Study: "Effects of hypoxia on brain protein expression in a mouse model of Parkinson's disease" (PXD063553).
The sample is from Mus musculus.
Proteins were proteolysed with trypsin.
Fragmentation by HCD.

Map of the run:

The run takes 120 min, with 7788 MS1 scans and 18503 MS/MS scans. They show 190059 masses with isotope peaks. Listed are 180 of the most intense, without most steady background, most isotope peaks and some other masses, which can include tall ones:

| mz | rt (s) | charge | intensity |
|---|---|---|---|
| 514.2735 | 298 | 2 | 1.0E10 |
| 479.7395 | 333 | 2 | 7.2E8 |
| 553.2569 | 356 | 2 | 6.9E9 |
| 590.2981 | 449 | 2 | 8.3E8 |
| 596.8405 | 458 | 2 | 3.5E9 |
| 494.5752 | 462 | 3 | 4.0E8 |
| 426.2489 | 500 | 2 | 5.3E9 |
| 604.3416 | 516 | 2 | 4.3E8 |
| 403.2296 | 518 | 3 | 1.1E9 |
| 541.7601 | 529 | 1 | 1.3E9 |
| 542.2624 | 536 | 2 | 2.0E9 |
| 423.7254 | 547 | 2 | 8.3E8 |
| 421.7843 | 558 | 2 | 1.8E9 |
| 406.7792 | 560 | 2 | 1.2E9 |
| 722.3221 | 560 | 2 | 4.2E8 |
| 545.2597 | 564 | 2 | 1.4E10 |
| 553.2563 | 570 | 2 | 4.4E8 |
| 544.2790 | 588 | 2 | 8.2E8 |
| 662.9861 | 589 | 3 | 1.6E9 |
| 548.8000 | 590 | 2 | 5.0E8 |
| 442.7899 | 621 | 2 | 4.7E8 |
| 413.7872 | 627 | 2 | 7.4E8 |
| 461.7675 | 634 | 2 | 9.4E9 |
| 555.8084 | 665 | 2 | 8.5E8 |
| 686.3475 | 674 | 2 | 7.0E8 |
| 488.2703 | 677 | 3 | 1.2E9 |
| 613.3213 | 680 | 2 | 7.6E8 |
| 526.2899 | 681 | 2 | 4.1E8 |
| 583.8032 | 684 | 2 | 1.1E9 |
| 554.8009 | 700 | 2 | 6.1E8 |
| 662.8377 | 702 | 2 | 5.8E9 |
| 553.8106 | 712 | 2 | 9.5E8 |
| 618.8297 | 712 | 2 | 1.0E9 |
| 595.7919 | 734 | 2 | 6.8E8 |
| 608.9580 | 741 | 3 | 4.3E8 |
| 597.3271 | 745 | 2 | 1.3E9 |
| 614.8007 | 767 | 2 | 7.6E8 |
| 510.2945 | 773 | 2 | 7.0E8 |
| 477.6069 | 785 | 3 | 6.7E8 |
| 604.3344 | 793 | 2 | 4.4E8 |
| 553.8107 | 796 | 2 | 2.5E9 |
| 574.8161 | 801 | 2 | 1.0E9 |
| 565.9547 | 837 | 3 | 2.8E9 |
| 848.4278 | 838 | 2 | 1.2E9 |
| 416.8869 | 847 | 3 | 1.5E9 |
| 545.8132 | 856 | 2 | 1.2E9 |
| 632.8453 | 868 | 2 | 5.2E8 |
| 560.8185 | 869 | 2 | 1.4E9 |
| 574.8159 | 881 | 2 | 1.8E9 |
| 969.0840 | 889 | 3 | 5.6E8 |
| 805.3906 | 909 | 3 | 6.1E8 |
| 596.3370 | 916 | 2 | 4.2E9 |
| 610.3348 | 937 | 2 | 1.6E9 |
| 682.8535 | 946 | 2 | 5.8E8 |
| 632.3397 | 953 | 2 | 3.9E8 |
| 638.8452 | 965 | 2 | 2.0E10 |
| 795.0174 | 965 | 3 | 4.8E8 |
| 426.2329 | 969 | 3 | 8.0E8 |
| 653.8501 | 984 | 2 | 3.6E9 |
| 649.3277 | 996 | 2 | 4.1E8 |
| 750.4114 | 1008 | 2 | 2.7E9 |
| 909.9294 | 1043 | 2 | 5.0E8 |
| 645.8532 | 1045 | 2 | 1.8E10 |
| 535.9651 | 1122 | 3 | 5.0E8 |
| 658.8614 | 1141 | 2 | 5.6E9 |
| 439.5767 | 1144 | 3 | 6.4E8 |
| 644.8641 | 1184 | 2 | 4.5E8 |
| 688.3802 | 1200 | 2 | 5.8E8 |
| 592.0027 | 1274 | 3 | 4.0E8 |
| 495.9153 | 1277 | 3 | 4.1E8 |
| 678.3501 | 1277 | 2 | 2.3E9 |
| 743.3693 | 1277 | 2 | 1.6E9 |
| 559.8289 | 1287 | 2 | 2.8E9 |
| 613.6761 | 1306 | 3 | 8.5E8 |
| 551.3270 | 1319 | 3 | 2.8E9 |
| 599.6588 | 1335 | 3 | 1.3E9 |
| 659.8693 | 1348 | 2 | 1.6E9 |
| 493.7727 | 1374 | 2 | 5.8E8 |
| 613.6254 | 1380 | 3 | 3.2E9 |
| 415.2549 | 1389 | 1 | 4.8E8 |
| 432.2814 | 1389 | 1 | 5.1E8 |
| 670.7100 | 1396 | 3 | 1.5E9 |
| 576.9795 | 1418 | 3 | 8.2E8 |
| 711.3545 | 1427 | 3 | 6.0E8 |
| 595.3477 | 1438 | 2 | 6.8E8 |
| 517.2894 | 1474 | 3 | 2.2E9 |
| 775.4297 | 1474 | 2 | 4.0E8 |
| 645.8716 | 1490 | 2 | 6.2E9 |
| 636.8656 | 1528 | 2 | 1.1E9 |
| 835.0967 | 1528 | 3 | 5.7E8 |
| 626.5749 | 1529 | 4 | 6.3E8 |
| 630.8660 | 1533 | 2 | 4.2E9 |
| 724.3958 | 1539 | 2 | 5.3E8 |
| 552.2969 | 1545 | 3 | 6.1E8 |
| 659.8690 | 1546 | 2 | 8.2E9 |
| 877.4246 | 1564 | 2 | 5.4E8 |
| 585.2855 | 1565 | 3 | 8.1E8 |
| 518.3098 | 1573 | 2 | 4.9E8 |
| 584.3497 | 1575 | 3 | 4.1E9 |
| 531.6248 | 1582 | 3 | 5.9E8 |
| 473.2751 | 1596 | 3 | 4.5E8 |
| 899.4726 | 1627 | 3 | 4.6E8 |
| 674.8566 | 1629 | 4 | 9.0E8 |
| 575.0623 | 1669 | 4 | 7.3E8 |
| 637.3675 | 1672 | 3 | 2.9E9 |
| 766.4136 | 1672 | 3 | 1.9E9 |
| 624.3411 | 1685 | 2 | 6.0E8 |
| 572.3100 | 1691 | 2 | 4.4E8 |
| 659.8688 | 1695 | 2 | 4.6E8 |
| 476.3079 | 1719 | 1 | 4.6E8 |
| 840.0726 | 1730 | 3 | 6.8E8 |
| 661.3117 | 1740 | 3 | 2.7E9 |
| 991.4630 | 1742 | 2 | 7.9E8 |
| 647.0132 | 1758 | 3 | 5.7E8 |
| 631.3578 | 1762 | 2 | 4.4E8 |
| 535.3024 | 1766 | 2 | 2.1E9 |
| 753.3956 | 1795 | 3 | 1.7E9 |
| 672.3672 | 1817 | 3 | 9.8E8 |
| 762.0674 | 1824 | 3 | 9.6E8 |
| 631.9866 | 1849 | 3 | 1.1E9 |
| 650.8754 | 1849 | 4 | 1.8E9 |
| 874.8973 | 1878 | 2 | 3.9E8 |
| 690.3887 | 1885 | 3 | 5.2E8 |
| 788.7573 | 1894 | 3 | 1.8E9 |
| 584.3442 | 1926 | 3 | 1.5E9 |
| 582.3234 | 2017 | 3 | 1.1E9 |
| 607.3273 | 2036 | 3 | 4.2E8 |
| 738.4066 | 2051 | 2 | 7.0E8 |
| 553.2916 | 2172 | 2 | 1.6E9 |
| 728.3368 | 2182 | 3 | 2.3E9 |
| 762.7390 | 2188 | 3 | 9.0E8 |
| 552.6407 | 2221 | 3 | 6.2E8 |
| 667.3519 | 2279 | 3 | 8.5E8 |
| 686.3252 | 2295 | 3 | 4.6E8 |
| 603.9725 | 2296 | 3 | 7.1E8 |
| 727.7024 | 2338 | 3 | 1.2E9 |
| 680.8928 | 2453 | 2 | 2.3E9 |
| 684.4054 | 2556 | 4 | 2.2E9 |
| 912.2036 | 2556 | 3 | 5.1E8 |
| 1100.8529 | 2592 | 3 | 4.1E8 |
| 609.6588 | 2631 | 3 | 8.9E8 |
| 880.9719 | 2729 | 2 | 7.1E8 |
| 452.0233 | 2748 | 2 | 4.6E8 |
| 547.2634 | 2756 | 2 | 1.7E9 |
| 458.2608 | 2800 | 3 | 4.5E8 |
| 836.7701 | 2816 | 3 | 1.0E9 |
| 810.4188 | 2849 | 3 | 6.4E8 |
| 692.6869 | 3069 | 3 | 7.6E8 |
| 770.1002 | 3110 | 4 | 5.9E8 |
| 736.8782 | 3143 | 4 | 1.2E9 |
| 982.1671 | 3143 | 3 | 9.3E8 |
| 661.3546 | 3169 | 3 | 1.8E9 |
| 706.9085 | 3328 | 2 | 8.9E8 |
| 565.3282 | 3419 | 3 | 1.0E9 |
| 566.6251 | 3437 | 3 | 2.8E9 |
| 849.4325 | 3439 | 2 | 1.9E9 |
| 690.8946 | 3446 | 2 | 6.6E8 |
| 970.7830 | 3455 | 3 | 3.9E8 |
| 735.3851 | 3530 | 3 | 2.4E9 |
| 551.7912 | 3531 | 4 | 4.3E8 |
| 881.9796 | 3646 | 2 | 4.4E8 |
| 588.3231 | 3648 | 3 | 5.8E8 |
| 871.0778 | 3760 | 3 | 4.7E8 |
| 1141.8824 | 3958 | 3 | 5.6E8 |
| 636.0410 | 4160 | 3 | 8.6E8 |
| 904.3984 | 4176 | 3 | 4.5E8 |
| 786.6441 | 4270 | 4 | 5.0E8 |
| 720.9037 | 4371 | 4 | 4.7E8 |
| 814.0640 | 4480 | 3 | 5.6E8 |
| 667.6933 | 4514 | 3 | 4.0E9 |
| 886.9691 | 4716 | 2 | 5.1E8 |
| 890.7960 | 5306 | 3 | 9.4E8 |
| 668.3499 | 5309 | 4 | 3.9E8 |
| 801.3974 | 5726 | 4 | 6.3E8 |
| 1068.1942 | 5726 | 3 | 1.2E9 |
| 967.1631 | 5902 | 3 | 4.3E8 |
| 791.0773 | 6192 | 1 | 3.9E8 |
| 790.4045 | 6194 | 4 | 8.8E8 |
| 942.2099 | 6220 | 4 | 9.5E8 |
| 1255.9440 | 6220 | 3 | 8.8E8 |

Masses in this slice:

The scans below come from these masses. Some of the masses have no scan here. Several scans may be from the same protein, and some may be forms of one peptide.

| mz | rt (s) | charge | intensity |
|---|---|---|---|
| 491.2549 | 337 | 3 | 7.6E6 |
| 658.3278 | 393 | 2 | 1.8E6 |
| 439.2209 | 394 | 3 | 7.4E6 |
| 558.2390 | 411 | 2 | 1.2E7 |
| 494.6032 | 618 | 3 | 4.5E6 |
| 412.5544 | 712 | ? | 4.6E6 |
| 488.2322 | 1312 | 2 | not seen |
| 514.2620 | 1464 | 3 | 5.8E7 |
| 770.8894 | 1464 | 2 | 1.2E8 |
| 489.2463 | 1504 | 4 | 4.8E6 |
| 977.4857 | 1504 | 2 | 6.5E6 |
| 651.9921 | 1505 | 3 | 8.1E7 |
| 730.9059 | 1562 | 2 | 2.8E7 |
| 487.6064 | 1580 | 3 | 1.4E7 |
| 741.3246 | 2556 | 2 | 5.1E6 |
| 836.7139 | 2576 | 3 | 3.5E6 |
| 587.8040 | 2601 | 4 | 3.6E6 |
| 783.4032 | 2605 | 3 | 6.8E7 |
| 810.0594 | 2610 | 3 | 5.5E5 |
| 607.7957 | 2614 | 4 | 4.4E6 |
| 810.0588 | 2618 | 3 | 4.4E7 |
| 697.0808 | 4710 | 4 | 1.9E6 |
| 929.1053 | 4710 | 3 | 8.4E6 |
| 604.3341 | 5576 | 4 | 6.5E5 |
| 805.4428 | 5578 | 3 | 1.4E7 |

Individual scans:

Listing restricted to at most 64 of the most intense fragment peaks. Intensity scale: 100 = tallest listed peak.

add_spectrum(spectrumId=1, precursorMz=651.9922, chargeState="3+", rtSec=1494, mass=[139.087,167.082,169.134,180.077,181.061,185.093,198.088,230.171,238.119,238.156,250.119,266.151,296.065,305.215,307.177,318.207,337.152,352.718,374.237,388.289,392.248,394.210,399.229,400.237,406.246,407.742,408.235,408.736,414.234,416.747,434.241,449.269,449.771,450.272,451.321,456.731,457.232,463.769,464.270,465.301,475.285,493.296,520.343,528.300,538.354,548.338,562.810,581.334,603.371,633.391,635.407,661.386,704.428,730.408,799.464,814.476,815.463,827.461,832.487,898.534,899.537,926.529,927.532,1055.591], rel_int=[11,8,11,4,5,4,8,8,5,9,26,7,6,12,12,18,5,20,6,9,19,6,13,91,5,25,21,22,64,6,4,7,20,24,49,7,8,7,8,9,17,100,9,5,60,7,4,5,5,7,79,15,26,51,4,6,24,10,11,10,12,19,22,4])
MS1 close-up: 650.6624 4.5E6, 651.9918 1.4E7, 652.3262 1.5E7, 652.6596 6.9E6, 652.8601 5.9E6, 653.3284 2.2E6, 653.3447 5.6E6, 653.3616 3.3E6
Potential peptides:
1. [+304.2071]-STPAS[+79.9663]PVQS[+79.9663]PSK[+304.2071] | 0.99
Marked peaks:
167.082: PS-H2O internal
185.093: PS internal
296.065: QS[+79.9663] internal
305.215: tag ion
318.207: y3++
352.718: y4-H3PO4++
392.248: b1
416.747: y5-H3PO4++
451.321: y1
456.731: y5-H2O++
457.232: y5-H2O++ 13C
465.301: a2
475.285: b2-H2O
493.296: b2
520.343: y2-H2O
538.354: y2
633.391: a4
635.407: y3
661.386: b4
704.428: y4-H3PO4
730.408: b5-H3PO4
827.461: b6-H3PO4
832.487: y5-H3PO4
926.529: b7-H3PO4
927.532: b7-H3PO4 13C

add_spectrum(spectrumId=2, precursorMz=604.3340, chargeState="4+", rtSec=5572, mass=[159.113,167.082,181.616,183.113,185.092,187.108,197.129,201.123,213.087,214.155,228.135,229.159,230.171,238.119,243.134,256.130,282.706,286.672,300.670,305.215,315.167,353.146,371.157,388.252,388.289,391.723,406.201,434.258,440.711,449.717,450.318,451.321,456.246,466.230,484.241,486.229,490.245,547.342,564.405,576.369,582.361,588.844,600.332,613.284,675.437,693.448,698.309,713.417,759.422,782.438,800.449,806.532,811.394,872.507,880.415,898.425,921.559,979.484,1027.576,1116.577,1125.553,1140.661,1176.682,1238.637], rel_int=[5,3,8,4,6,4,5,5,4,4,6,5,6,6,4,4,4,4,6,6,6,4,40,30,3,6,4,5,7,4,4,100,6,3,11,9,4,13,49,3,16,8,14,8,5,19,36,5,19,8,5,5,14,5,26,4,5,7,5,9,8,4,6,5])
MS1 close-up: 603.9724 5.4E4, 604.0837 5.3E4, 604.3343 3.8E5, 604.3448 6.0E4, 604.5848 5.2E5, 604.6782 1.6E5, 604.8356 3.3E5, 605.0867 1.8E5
Potential peptides:
1. [+304.2071]-T[+79.9663]PDLSVQLPSADLELK[+304.2071] | 0.99
Marked peaks:
159.113: SV-CO internal
167.082: PS-H2O internal
183.113: LS-H2O internal
185.092: PS internal
187.108: SV internal
201.123: LS internal
213.087: PD internal
228.135: VQ internal
238.119: PSA-H2O internal
243.134: LE internal
256.130: PSA internal
282.706: y2++
305.215: tag ion
315.167: SVQ internal
371.157: PSAD internal
451.321: y1
484.241: PSADL internal
486.229: b1
564.405: y2
588.844: y8++
600.332: b3-H3PO4
613.284: PSADLE internal
675.437: y3-H2O
693.448: y3
698.309: b3
713.417: b4-H3PO4
800.449: b5-H3PO4
806.532: y4
811.394: b4
880.415: b5-H2O
898.425: b5
921.559: y5
979.484: b6-H2O
1027.576: b7-H3PO4
1125.553: b7
1140.661: b8-H3PO4
1176.682: y8
1238.637: b8

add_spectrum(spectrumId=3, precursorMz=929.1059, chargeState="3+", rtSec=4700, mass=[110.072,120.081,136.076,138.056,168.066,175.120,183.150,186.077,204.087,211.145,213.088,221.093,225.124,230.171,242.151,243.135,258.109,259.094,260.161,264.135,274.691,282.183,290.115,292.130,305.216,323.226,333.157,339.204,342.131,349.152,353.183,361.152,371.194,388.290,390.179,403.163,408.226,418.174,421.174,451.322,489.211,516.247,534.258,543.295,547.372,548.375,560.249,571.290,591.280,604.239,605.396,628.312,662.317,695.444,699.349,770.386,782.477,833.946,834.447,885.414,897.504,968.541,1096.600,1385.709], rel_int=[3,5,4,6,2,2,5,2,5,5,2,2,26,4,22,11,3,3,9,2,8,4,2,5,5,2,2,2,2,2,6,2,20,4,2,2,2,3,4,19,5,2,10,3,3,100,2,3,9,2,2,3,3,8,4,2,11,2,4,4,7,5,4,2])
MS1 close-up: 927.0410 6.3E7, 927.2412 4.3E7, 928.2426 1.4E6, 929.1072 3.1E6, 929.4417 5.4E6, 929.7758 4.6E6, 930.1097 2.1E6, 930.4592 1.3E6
Potential peptides:
1. [+42.0106]-SLQYGAEETPLAGS[+79.9663]YGAADSFPK[+304.2071] | 0.90
2. [+42.0106]-SLQYGAEET[+79.9663]PLAGSYGAADSFPK[+304.2071] | 0.05
Marked peaks (first sequence):
120.081: Imm-F
136.076: Imm-Y
183.150: PL-CO internal
211.145: PL internal
221.093: YG internal
225.124: b2-H2O
242.151: LQ internal
243.135: b2
258.109: GAE internal
259.094: EE internal
264.135: QY-CO internal
274.691: y2++
282.183: PLA internal
292.130: QY internal
305.216: tag ion
339.204: PLAG internal
349.152: QYG internal
353.183: b3-H2O
371.194: b3
421.174: YGAE internal
451.322: y1
516.247: b4-H2O
534.258: b4
548.375: y2
591.280: b5
662.317: b6
695.444: y3
782.477: y4
833.946: y14-H3PO4++
834.447: y14-H3PO4++ 13C
897.504: y5
968.541: y6
1096.600: y8
1385.709: y11-H3PO4

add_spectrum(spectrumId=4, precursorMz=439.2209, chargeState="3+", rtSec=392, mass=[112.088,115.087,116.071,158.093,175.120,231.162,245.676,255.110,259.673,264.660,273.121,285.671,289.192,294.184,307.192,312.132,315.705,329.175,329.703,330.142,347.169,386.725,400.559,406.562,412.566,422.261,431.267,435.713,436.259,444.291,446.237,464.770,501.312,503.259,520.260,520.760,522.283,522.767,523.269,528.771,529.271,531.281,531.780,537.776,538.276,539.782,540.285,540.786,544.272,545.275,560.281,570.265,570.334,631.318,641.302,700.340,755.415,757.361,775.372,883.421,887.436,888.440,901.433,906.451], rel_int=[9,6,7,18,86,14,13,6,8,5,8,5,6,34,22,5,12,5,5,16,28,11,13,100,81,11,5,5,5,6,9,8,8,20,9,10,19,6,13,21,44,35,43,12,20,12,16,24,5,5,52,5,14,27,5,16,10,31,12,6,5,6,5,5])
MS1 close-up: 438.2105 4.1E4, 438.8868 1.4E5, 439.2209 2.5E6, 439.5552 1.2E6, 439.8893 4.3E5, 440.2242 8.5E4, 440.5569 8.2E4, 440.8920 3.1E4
Potential peptides:
1. [+304.2071]-RGS[+79.9663]AGGVGDR | 0.99
Marked peaks:
112.088: Imm-R-NH3
158.093: y1-NH3
175.120: y1
231.162: b1++
259.673: b2++
273.121: y2-NH3
294.184: b3-H3PO4++
329.703: b4-H3PO4++
330.142: y3-NH3
347.169: y3
386.725: b6-H3PO4++
406.562: precursor-H3PO4+++
435.713: b6++
436.259: b7-H3PO4++
446.237: y4
464.770: b8-H3PO4++
501.312: b2-NH3
503.259: y5
522.283: b9-H3PO4++
560.281: y6
631.318: y7
700.340: y8-H3PO4
757.361: y9-H3PO4

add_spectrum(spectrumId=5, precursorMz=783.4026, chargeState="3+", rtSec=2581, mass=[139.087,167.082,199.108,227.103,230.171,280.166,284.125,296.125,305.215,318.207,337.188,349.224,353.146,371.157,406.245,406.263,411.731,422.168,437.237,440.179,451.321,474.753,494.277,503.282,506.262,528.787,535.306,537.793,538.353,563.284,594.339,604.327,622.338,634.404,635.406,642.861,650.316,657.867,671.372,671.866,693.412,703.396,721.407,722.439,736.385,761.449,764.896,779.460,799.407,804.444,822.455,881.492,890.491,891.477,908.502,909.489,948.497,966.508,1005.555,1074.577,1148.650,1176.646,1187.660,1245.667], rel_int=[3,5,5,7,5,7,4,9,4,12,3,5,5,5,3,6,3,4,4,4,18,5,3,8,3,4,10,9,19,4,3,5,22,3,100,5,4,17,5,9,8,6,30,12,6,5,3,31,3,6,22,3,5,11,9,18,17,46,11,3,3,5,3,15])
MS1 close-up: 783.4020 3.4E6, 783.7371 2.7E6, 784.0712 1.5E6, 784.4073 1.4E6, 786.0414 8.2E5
Potential peptides:
1. [+304.2071]-TESVTSGPLS[+79.9663]PEGSPSK[+304.2071] | 0.99
Marked peaks:
199.108: PE-CO internal
227.103: PE internal
284.125: PEG internal
305.215: tag ion
318.207: y3++
371.157: PEGS internal
406.263: b1
451.321: y1
494.277: y7-H2O++
503.282: y7++
535.306: b2
537.793: y8-H3PO4++
538.353: y2
594.339: a3
604.327: b3-H2O
622.338: b3
635.406: y3
642.861: y10-H3PO4++
671.372: y11-H3PO4++
693.412: a4
703.396: b4-H2O
721.407: b4
722.439: y4
761.449: y5-H2O
779.460: y5
804.444: b5-H2O
822.455: b5
881.492: a6
890.491: y6-H2O
891.477: b6-H2O
908.502: y6
909.489: b6
948.497: b7-H2O
966.508: b7
1005.555: y7
1074.577: y8-H3PO4
1148.650: a9
1176.646: b9
1187.660: y9-H3PO4
1245.667: b10-H3PO4

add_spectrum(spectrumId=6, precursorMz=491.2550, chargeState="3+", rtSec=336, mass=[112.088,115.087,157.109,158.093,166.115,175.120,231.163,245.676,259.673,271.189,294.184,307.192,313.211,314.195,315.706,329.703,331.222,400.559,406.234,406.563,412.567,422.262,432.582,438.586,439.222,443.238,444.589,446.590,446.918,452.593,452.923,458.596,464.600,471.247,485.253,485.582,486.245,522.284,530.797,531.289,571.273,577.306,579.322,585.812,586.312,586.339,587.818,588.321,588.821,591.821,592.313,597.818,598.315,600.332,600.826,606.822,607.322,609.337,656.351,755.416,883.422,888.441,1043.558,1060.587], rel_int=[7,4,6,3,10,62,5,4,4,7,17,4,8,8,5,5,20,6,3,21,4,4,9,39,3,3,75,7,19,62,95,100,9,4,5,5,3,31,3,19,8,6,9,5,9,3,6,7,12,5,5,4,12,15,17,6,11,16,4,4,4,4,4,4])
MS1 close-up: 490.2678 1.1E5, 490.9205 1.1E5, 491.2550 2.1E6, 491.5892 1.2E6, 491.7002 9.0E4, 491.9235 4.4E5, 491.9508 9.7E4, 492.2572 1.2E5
Compared with scan 4, this peptide measures about 156.10 Da heavier. Shared peaks include scan 4's b1++, b2++ and y1.
Potential peptides:
1. [+304.2071]-RGS[+79.9663]AGGVGDRR | 0.99
Marked peaks:
112.088: Imm-R-NH3
157.109: y1-H2O
158.093: y1-NH3
166.115: y2++
175.120: y1
231.163: b1++
259.673: b2++
294.184: b3-H3PO4++
313.211: y2-H2O
314.195: y2-NH3
329.703: b4-H3PO4++
331.222: y2
458.596: precursor-H3PO4+++
485.253: b7++
485.582: precursor-NH3+++
486.245: y4-NH3
522.284: b9-H3PO4++
571.273: b9++
600.332: b10-H3PO4++
1043.558: b9-H3PO4

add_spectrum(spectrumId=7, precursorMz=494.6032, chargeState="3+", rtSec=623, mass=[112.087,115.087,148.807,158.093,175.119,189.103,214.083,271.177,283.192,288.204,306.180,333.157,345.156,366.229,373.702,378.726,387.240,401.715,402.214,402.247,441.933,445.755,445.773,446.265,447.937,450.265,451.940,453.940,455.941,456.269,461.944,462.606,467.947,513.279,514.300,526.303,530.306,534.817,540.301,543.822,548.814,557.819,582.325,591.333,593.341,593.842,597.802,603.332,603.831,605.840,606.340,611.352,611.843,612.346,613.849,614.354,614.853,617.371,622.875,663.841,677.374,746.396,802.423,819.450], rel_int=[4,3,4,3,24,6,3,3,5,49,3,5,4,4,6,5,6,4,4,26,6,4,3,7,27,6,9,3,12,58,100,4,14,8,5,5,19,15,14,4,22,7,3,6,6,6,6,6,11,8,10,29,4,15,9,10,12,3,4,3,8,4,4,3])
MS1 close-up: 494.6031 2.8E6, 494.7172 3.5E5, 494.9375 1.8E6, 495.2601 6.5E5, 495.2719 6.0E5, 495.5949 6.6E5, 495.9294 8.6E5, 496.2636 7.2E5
Potential peptides:
1. [+304.2071]-RS[+79.9663]SRPPEIR | 0.60
2. [+304.2071]-RSS[+79.9663]RPPEIR | 0.40
Marked peaks (first sequence):
112.087: Imm-R-NH3
158.093: y1-NH3
175.119: y1
271.177: y2-NH3
288.204: y2
306.180: y5++
387.240: b4-H3PO4++
461.944: precursor-H3PO4+++
514.300: y4
548.814: b7-H3PO4++
593.341: y5-H2O
597.802: b7++
611.352: y5
617.371: b3-H3PO4

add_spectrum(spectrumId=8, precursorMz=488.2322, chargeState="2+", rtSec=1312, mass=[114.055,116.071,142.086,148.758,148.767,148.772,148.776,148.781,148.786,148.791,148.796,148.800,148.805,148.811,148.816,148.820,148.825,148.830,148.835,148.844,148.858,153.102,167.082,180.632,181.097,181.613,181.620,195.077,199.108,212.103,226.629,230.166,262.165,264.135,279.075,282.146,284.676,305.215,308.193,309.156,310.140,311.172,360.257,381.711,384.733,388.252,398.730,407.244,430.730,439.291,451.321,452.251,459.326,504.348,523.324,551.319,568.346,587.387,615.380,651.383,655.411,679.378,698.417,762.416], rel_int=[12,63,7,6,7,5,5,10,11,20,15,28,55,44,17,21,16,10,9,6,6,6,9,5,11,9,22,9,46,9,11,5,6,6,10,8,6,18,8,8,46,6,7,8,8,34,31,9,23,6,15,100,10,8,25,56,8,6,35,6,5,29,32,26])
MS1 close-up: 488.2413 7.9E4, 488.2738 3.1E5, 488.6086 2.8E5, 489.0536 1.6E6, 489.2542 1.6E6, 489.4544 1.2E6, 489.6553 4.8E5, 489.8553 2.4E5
Potential peptides: unassigned

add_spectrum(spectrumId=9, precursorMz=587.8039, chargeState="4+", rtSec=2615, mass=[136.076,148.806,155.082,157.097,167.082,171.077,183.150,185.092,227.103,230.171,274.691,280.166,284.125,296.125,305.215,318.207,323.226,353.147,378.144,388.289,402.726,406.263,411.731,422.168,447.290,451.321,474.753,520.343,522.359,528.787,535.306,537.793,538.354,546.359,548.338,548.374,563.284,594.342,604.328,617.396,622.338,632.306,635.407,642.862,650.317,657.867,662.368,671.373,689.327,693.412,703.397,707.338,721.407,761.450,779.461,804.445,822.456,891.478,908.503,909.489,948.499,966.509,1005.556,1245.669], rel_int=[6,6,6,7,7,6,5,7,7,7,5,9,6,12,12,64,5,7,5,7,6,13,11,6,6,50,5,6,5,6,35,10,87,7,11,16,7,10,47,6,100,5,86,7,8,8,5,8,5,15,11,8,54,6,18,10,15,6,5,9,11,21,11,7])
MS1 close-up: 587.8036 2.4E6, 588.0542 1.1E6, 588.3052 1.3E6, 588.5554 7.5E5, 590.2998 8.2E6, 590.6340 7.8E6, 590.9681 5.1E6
Same neutral mass as scan 5, at another charge. Recurring here: that scan's b7, y1, y2, y3, y3++, y5, y6 and y7.
Potential peptides:
1. [+304.2071]-TESVTSGPLS[+79.9663]PEGSPSK[+304.2071] | 0.99
Marked peaks:
155.082: GP internal
157.097: SP-CO internal
167.082: SP-H2O internal
185.092: SP internal
227.103: PE internal
284.125: PEG internal
305.215: tag ion
318.207: y3++
378.144: PLS[+79.9663] internal
406.263: b1
451.321: y1
520.343: y2-H2O
535.306: b2
537.793: y8-H3PO4++
538.354: y2
594.342: a3
604.328: b3-H2O
617.396: y3-H2O
622.338: b3
635.407: y3
642.862: y10-H3PO4++
671.373: y11-H3PO4++
693.412: a4
703.397: b4-H2O
721.407: b4
761.450: y5-H2O
779.461: y5
804.445: b5-H2O
822.456: b5
891.478: b6-H2O
908.503: y6
909.489: b6
948.499: b7-H2O
966.509: b7
1005.556: y7
1245.669: b10-H3PO4

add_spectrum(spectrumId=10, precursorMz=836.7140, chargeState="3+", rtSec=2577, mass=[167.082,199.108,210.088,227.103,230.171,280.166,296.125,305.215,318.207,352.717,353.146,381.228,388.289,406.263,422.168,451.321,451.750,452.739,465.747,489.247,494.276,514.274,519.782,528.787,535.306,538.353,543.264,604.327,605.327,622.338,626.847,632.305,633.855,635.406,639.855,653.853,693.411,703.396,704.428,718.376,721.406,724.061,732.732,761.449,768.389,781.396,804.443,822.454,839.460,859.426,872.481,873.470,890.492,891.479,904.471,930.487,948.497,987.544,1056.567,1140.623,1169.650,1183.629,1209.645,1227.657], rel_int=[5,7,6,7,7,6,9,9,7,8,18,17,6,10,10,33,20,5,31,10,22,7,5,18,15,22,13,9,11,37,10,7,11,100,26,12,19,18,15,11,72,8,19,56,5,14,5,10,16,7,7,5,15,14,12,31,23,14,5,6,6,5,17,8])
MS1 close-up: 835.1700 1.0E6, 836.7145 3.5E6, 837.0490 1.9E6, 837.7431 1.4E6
Against scan 9, this peptide measures about 159.93 Da heavier. The peaks in common include that scan's b2, b3, b4, b5, y1, y2, y3 and y3++.
Potential peptides:
1. [+304.2071]-TESVTS[+79.9663]GPLS[+79.9663]PEGS[+79.9663]PSK[+304.2071] | 0.95
Marked peaks:
199.108: PE-CO internal
227.103: PE internal
305.215: tag ion
318.207: y3++
352.717: y4-H3PO4++
381.228: y5-H3PO4++
406.263: b1
451.321: y1
494.276: y7-H3PO4++
535.306: b2
538.353: y2
543.264: y7++
604.327: b3-H2O
622.338: b3
635.406: y3
693.411: a4
703.396: b4-H2O
704.428: y4-H3PO4
721.406: b4
761.449: y5-H3PO4
804.443: b5-H2O
822.454: b5
859.426: y5
890.492: y6-H3PO4
891.479: b6-H3PO4
948.497: b7-H3PO4
987.544: y7-H3PO4

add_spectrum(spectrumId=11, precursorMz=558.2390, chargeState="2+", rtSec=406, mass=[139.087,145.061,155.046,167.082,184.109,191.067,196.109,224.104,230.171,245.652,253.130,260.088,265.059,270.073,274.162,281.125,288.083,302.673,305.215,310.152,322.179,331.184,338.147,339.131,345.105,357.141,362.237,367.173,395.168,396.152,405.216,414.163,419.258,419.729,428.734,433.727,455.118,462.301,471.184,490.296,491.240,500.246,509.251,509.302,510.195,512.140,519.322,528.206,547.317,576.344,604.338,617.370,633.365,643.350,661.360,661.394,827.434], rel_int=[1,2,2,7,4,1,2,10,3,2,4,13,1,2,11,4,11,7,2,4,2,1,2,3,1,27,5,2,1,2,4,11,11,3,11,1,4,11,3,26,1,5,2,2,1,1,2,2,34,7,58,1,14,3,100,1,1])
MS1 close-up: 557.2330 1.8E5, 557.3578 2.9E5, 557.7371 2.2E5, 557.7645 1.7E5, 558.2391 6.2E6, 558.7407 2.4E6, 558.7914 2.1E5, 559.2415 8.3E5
Potential peptides:
1. [+304.2071]-GGAGGGPS[+79.9663]GD | 0.99
Marked peaks:
191.067: y2
260.088: y3-H3PO4
265.059: PS[+79.9663] internal
305.215: tag ion
357.141: y4-H3PO4
362.237: b1
414.163: y5-H3PO4
419.258: b2
455.118: y4
462.301: a3
471.184: y6-H3PO4
490.296: b3
509.251: precursor-H3PO4++
512.140: y5
519.322: a4
528.206: y7-H3PO4
547.317: b4
576.344: a5
604.338: b5
633.365: a6
643.350: b6-H2O
661.360: b6
827.434: b8-H3PO4

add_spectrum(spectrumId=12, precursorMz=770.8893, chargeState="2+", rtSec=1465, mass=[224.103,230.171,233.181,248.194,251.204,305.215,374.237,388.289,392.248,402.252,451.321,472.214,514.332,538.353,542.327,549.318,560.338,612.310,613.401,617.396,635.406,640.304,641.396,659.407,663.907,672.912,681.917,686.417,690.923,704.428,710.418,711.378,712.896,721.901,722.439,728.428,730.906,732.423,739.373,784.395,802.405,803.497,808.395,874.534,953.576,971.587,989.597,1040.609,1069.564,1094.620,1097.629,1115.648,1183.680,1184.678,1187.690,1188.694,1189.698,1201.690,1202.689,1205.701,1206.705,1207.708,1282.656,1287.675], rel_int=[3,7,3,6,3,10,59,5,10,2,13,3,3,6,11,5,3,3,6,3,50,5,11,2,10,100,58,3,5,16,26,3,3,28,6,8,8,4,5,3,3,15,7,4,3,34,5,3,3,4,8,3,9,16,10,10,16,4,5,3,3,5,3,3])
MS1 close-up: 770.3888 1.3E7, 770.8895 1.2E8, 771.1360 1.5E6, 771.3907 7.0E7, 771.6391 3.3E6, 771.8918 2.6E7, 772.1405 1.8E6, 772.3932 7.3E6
Potential peptides:
1. [+304.2071]-S[+79.9663]PAVS[+79.9663]PSK[+304.2071] | 0.99
Marked peaks:
305.215: tag ion
402.252: y5-H3PO4++
451.321: y1
472.214: b1
538.353: y2
542.327: b3-H3PO4
612.310: a3
617.396: y3-H2O
635.406: y3
640.304: b3
641.396: b4-H3PO4
704.428: y4-H3PO4
711.378: a4
721.901: precursor-H3PO4++
739.373: b4
784.395: y4-H2O
802.405: y4
803.497: y5-H3PO4
808.395: b5-H3PO4
874.534: y6-H3PO4
971.587: y7-H3PO4
1069.564: y7

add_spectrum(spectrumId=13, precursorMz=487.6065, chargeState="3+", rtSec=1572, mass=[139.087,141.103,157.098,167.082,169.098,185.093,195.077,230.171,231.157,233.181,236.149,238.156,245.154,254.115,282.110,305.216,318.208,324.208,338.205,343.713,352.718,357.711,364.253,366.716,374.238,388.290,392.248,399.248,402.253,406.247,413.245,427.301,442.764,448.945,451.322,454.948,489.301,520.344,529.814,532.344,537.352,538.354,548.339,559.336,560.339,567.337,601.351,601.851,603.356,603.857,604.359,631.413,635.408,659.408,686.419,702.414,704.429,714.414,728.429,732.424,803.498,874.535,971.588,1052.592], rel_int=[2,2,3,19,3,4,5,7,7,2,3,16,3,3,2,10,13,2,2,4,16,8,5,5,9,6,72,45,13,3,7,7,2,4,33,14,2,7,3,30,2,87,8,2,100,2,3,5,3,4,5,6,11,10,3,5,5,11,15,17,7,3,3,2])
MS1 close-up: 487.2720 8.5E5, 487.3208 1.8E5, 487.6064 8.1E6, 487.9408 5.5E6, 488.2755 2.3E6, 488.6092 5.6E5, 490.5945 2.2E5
Relative to scan 12, this peptide measures about 79.97 Da lighter. Shared peaks include scan 12's y1, y2 and y3. Shifted by that mass: scan 12's b1 to 392.248, b3 to 560.339, b4 to 659.408.
Potential peptides:
1. [+304.2071]-SPAVS[+79.9663]PSK[+304.2071] | 0.99
Marked peaks:
141.103: PA-CO internal
157.098: PS-CO internal
167.082: PS-H2O internal
169.098: PA internal
185.093: PS internal
305.216: tag ion
318.208: y3++
352.718: y4-H3PO4++
364.253: a1
392.248: b1
402.253: y5-H3PO4++
451.322: y1
454.948: precursor-H3PO4+++
489.301: b2
520.344: y2-H2O
532.344: a3
538.354: y2
560.339: b3
631.413: a4
635.408: y3
659.408: b4
704.429: y4-H3PO4
728.429: b5-H3PO4
803.498: y5-H3PO4
874.535: y6-H3PO4
971.588: y7-H3PO4

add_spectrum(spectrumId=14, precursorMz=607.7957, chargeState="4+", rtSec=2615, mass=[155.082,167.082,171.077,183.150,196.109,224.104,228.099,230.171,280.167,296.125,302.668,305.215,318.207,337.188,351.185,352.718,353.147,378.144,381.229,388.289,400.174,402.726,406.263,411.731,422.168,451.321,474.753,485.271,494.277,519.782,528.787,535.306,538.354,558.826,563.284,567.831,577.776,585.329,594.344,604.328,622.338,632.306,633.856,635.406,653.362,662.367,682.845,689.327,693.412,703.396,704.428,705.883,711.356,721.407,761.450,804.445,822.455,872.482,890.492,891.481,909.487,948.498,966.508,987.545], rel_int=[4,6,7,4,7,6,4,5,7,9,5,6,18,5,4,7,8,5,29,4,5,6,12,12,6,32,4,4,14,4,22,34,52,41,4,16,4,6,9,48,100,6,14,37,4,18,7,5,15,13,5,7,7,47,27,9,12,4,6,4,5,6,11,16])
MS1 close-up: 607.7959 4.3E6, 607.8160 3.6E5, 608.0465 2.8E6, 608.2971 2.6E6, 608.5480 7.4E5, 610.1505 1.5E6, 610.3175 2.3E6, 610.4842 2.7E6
Against scan 10, the neutral mass is about 79.97 Da lighter. Recurring here: that scan's b2, b3, b4, b5, y1, y2, y3 and y3++.
Potential peptides:
1. [+304.2071]-TESVTSGPLS[+79.9663]PEGS[+79.9663]PSK[+304.2071] | 0.99
Marked peaks:
155.082: GP internal
305.215: tag ion
318.207: y3++
352.718: y4-H3PO4++
378.144: PLS[+79.9663] internal
381.229: y5-H3PO4++
406.263: b1
451.321: y1
494.277: y7-H3PO4++
535.306: b2
538.354: y2
577.776: y8-H3PO4++
594.344: a3
604.328: b3-H2O
622.338: b3
635.406: y3
682.845: y10-H3PO4++
693.412: a4
703.396: b4-H2O
704.428: y4-H3PO4
711.356: y11-H3PO4++
721.407: b4
761.450: y5-H3PO4
804.445: b5-H2O
822.455: b5
890.492: y6-H3PO4
891.481: b6-H2O
909.487: b6
948.498: b7-H2O
966.508: b7
987.545: y7-H3PO4

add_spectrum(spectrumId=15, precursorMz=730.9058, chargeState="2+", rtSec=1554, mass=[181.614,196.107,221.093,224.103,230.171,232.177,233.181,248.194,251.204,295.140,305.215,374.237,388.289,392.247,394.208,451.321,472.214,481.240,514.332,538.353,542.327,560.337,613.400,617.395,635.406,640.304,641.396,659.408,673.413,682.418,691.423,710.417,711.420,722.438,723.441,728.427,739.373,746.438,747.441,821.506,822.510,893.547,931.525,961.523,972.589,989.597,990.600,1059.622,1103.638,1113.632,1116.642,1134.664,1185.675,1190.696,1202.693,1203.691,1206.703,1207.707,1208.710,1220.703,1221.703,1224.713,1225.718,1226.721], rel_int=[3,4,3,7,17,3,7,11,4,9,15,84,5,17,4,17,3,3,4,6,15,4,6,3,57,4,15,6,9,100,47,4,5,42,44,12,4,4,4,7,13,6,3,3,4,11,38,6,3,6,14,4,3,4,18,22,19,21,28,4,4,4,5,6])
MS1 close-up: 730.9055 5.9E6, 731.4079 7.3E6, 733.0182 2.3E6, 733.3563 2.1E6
Same neutral mass as scan 13, at another charge and at about the same time. A modification may sit on another residue here, which would move the fragments between the two sites. Recurring here: that scan's y1, y2 and y3.
Potential peptides:
1. [+304.2071]-S[+79.9663]PAVSPSK[+304.2071] | 0.99
Marked peaks:
305.215: tag ion
451.321: y1
472.214: b1
538.353: y2
542.327: b3-H3PO4
617.395: y3-H2O
635.406: y3
640.304: b3
641.396: b4-H3PO4
722.438: y4
728.427: b5-H3PO4
739.373: b4
821.506: y5
989.597: y7

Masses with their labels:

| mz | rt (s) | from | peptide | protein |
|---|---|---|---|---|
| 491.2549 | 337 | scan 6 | [+304.2071]-RGS[+79.9663]AGGVGDRR | Tmed8 |
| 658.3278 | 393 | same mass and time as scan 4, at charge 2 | [+304.2071]-RGS[+79.9663]AGGVGDR | Tmed8 |
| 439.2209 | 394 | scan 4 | [+304.2071]-RGS[+79.9663]AGGVGDR | Tmed8 |
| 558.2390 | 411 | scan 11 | [+304.2071]-GGAGGGPS[+79.9663]GD | Nrgn |
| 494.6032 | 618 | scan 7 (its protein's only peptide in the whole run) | [+304.2071]-RS[+79.9663]SRPPEIR (site uncertain) | Rasgrp2 (rests on one peptide) |
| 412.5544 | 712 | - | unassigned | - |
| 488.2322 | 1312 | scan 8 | unassigned | - |
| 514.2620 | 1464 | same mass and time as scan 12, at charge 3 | [+304.2071]-S[+79.9663]PAVS[+79.9663]PSK[+304.2071] | Add2 |
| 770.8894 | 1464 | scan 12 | [+304.2071]-S[+79.9663]PAVS[+79.9663]PSK[+304.2071] | Add2 |
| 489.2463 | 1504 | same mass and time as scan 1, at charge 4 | [+304.2071]-STPAS[+79.9663]PVQS[+79.9663]PSK[+304.2071] | Add2 |
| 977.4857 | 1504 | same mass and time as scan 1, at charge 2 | [+304.2071]-STPAS[+79.9663]PVQS[+79.9663]PSK[+304.2071] | Add2 |
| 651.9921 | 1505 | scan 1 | [+304.2071]-STPAS[+79.9663]PVQS[+79.9663]PSK[+304.2071] | Add2 |
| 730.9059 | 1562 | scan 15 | [+304.2071]-S[+79.9663]PAVSPSK[+304.2071] | Add2 |
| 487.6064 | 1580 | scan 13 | [+304.2071]-SPAVS[+79.9663]PSK[+304.2071] | Add2 |
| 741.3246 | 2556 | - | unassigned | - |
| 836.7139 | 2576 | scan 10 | [+304.2071]-TESVTS[+79.9663]GPLS[+79.9663]PEGS[+79.9663]PSK[+304.2071] | Add2 |
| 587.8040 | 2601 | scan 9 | [+304.2071]-TESVTSGPLS[+79.9663]PEGSPSK[+304.2071] | Add2 |
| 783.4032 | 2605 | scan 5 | [+304.2071]-TESVTSGPLS[+79.9663]PEGSPSK[+304.2071] | Add2 |
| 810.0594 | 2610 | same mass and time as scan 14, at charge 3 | [+304.2071]-TESVTSGPLS[+79.9663]PEGS[+79.9663]PSK[+304.2071] | Add2 |
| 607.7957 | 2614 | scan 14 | [+304.2071]-TESVTSGPLS[+79.9663]PEGS[+79.9663]PSK[+304.2071] | Add2 |
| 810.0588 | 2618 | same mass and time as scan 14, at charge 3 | [+304.2071]-TESVTSGPLS[+79.9663]PEGS[+79.9663]PSK[+304.2071] | Add2 |
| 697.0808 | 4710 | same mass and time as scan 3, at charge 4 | [+42.0106]-SLQYGAEETPLAGS[+79.9663]YGAADSFPK[+304.2071] (site uncertain) | Rragc |
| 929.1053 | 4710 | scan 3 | [+42.0106]-SLQYGAEETPLAGS[+79.9663]YGAADSFPK[+304.2071] (site uncertain) | Rragc |
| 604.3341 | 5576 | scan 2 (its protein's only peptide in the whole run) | [+304.2071]-T[+79.9663]PDLSVQLPSADLELK[+304.2071] | Ahnak2 (rests on one peptide) |
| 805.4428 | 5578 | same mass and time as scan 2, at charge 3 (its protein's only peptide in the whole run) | [+304.2071]-T[+79.9663]PDLSVQLPSADLELK[+304.2071] | Ahnak2 (rests on one peptide) |

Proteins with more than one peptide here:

- Scans 1, 5, 9, 10, 12, 13, 14 and 15: 3 peptides of Beta-adducin (Add2, Q9QYB8). These scans cover residues 598-609, 614-621 and 683-699 of its 725 residues.
- Scans 4 and 6: 2 peptides of Protein TMED8 (Tmed8, Q3UHI4). These scans cover residues 19-29 of its 326 residues.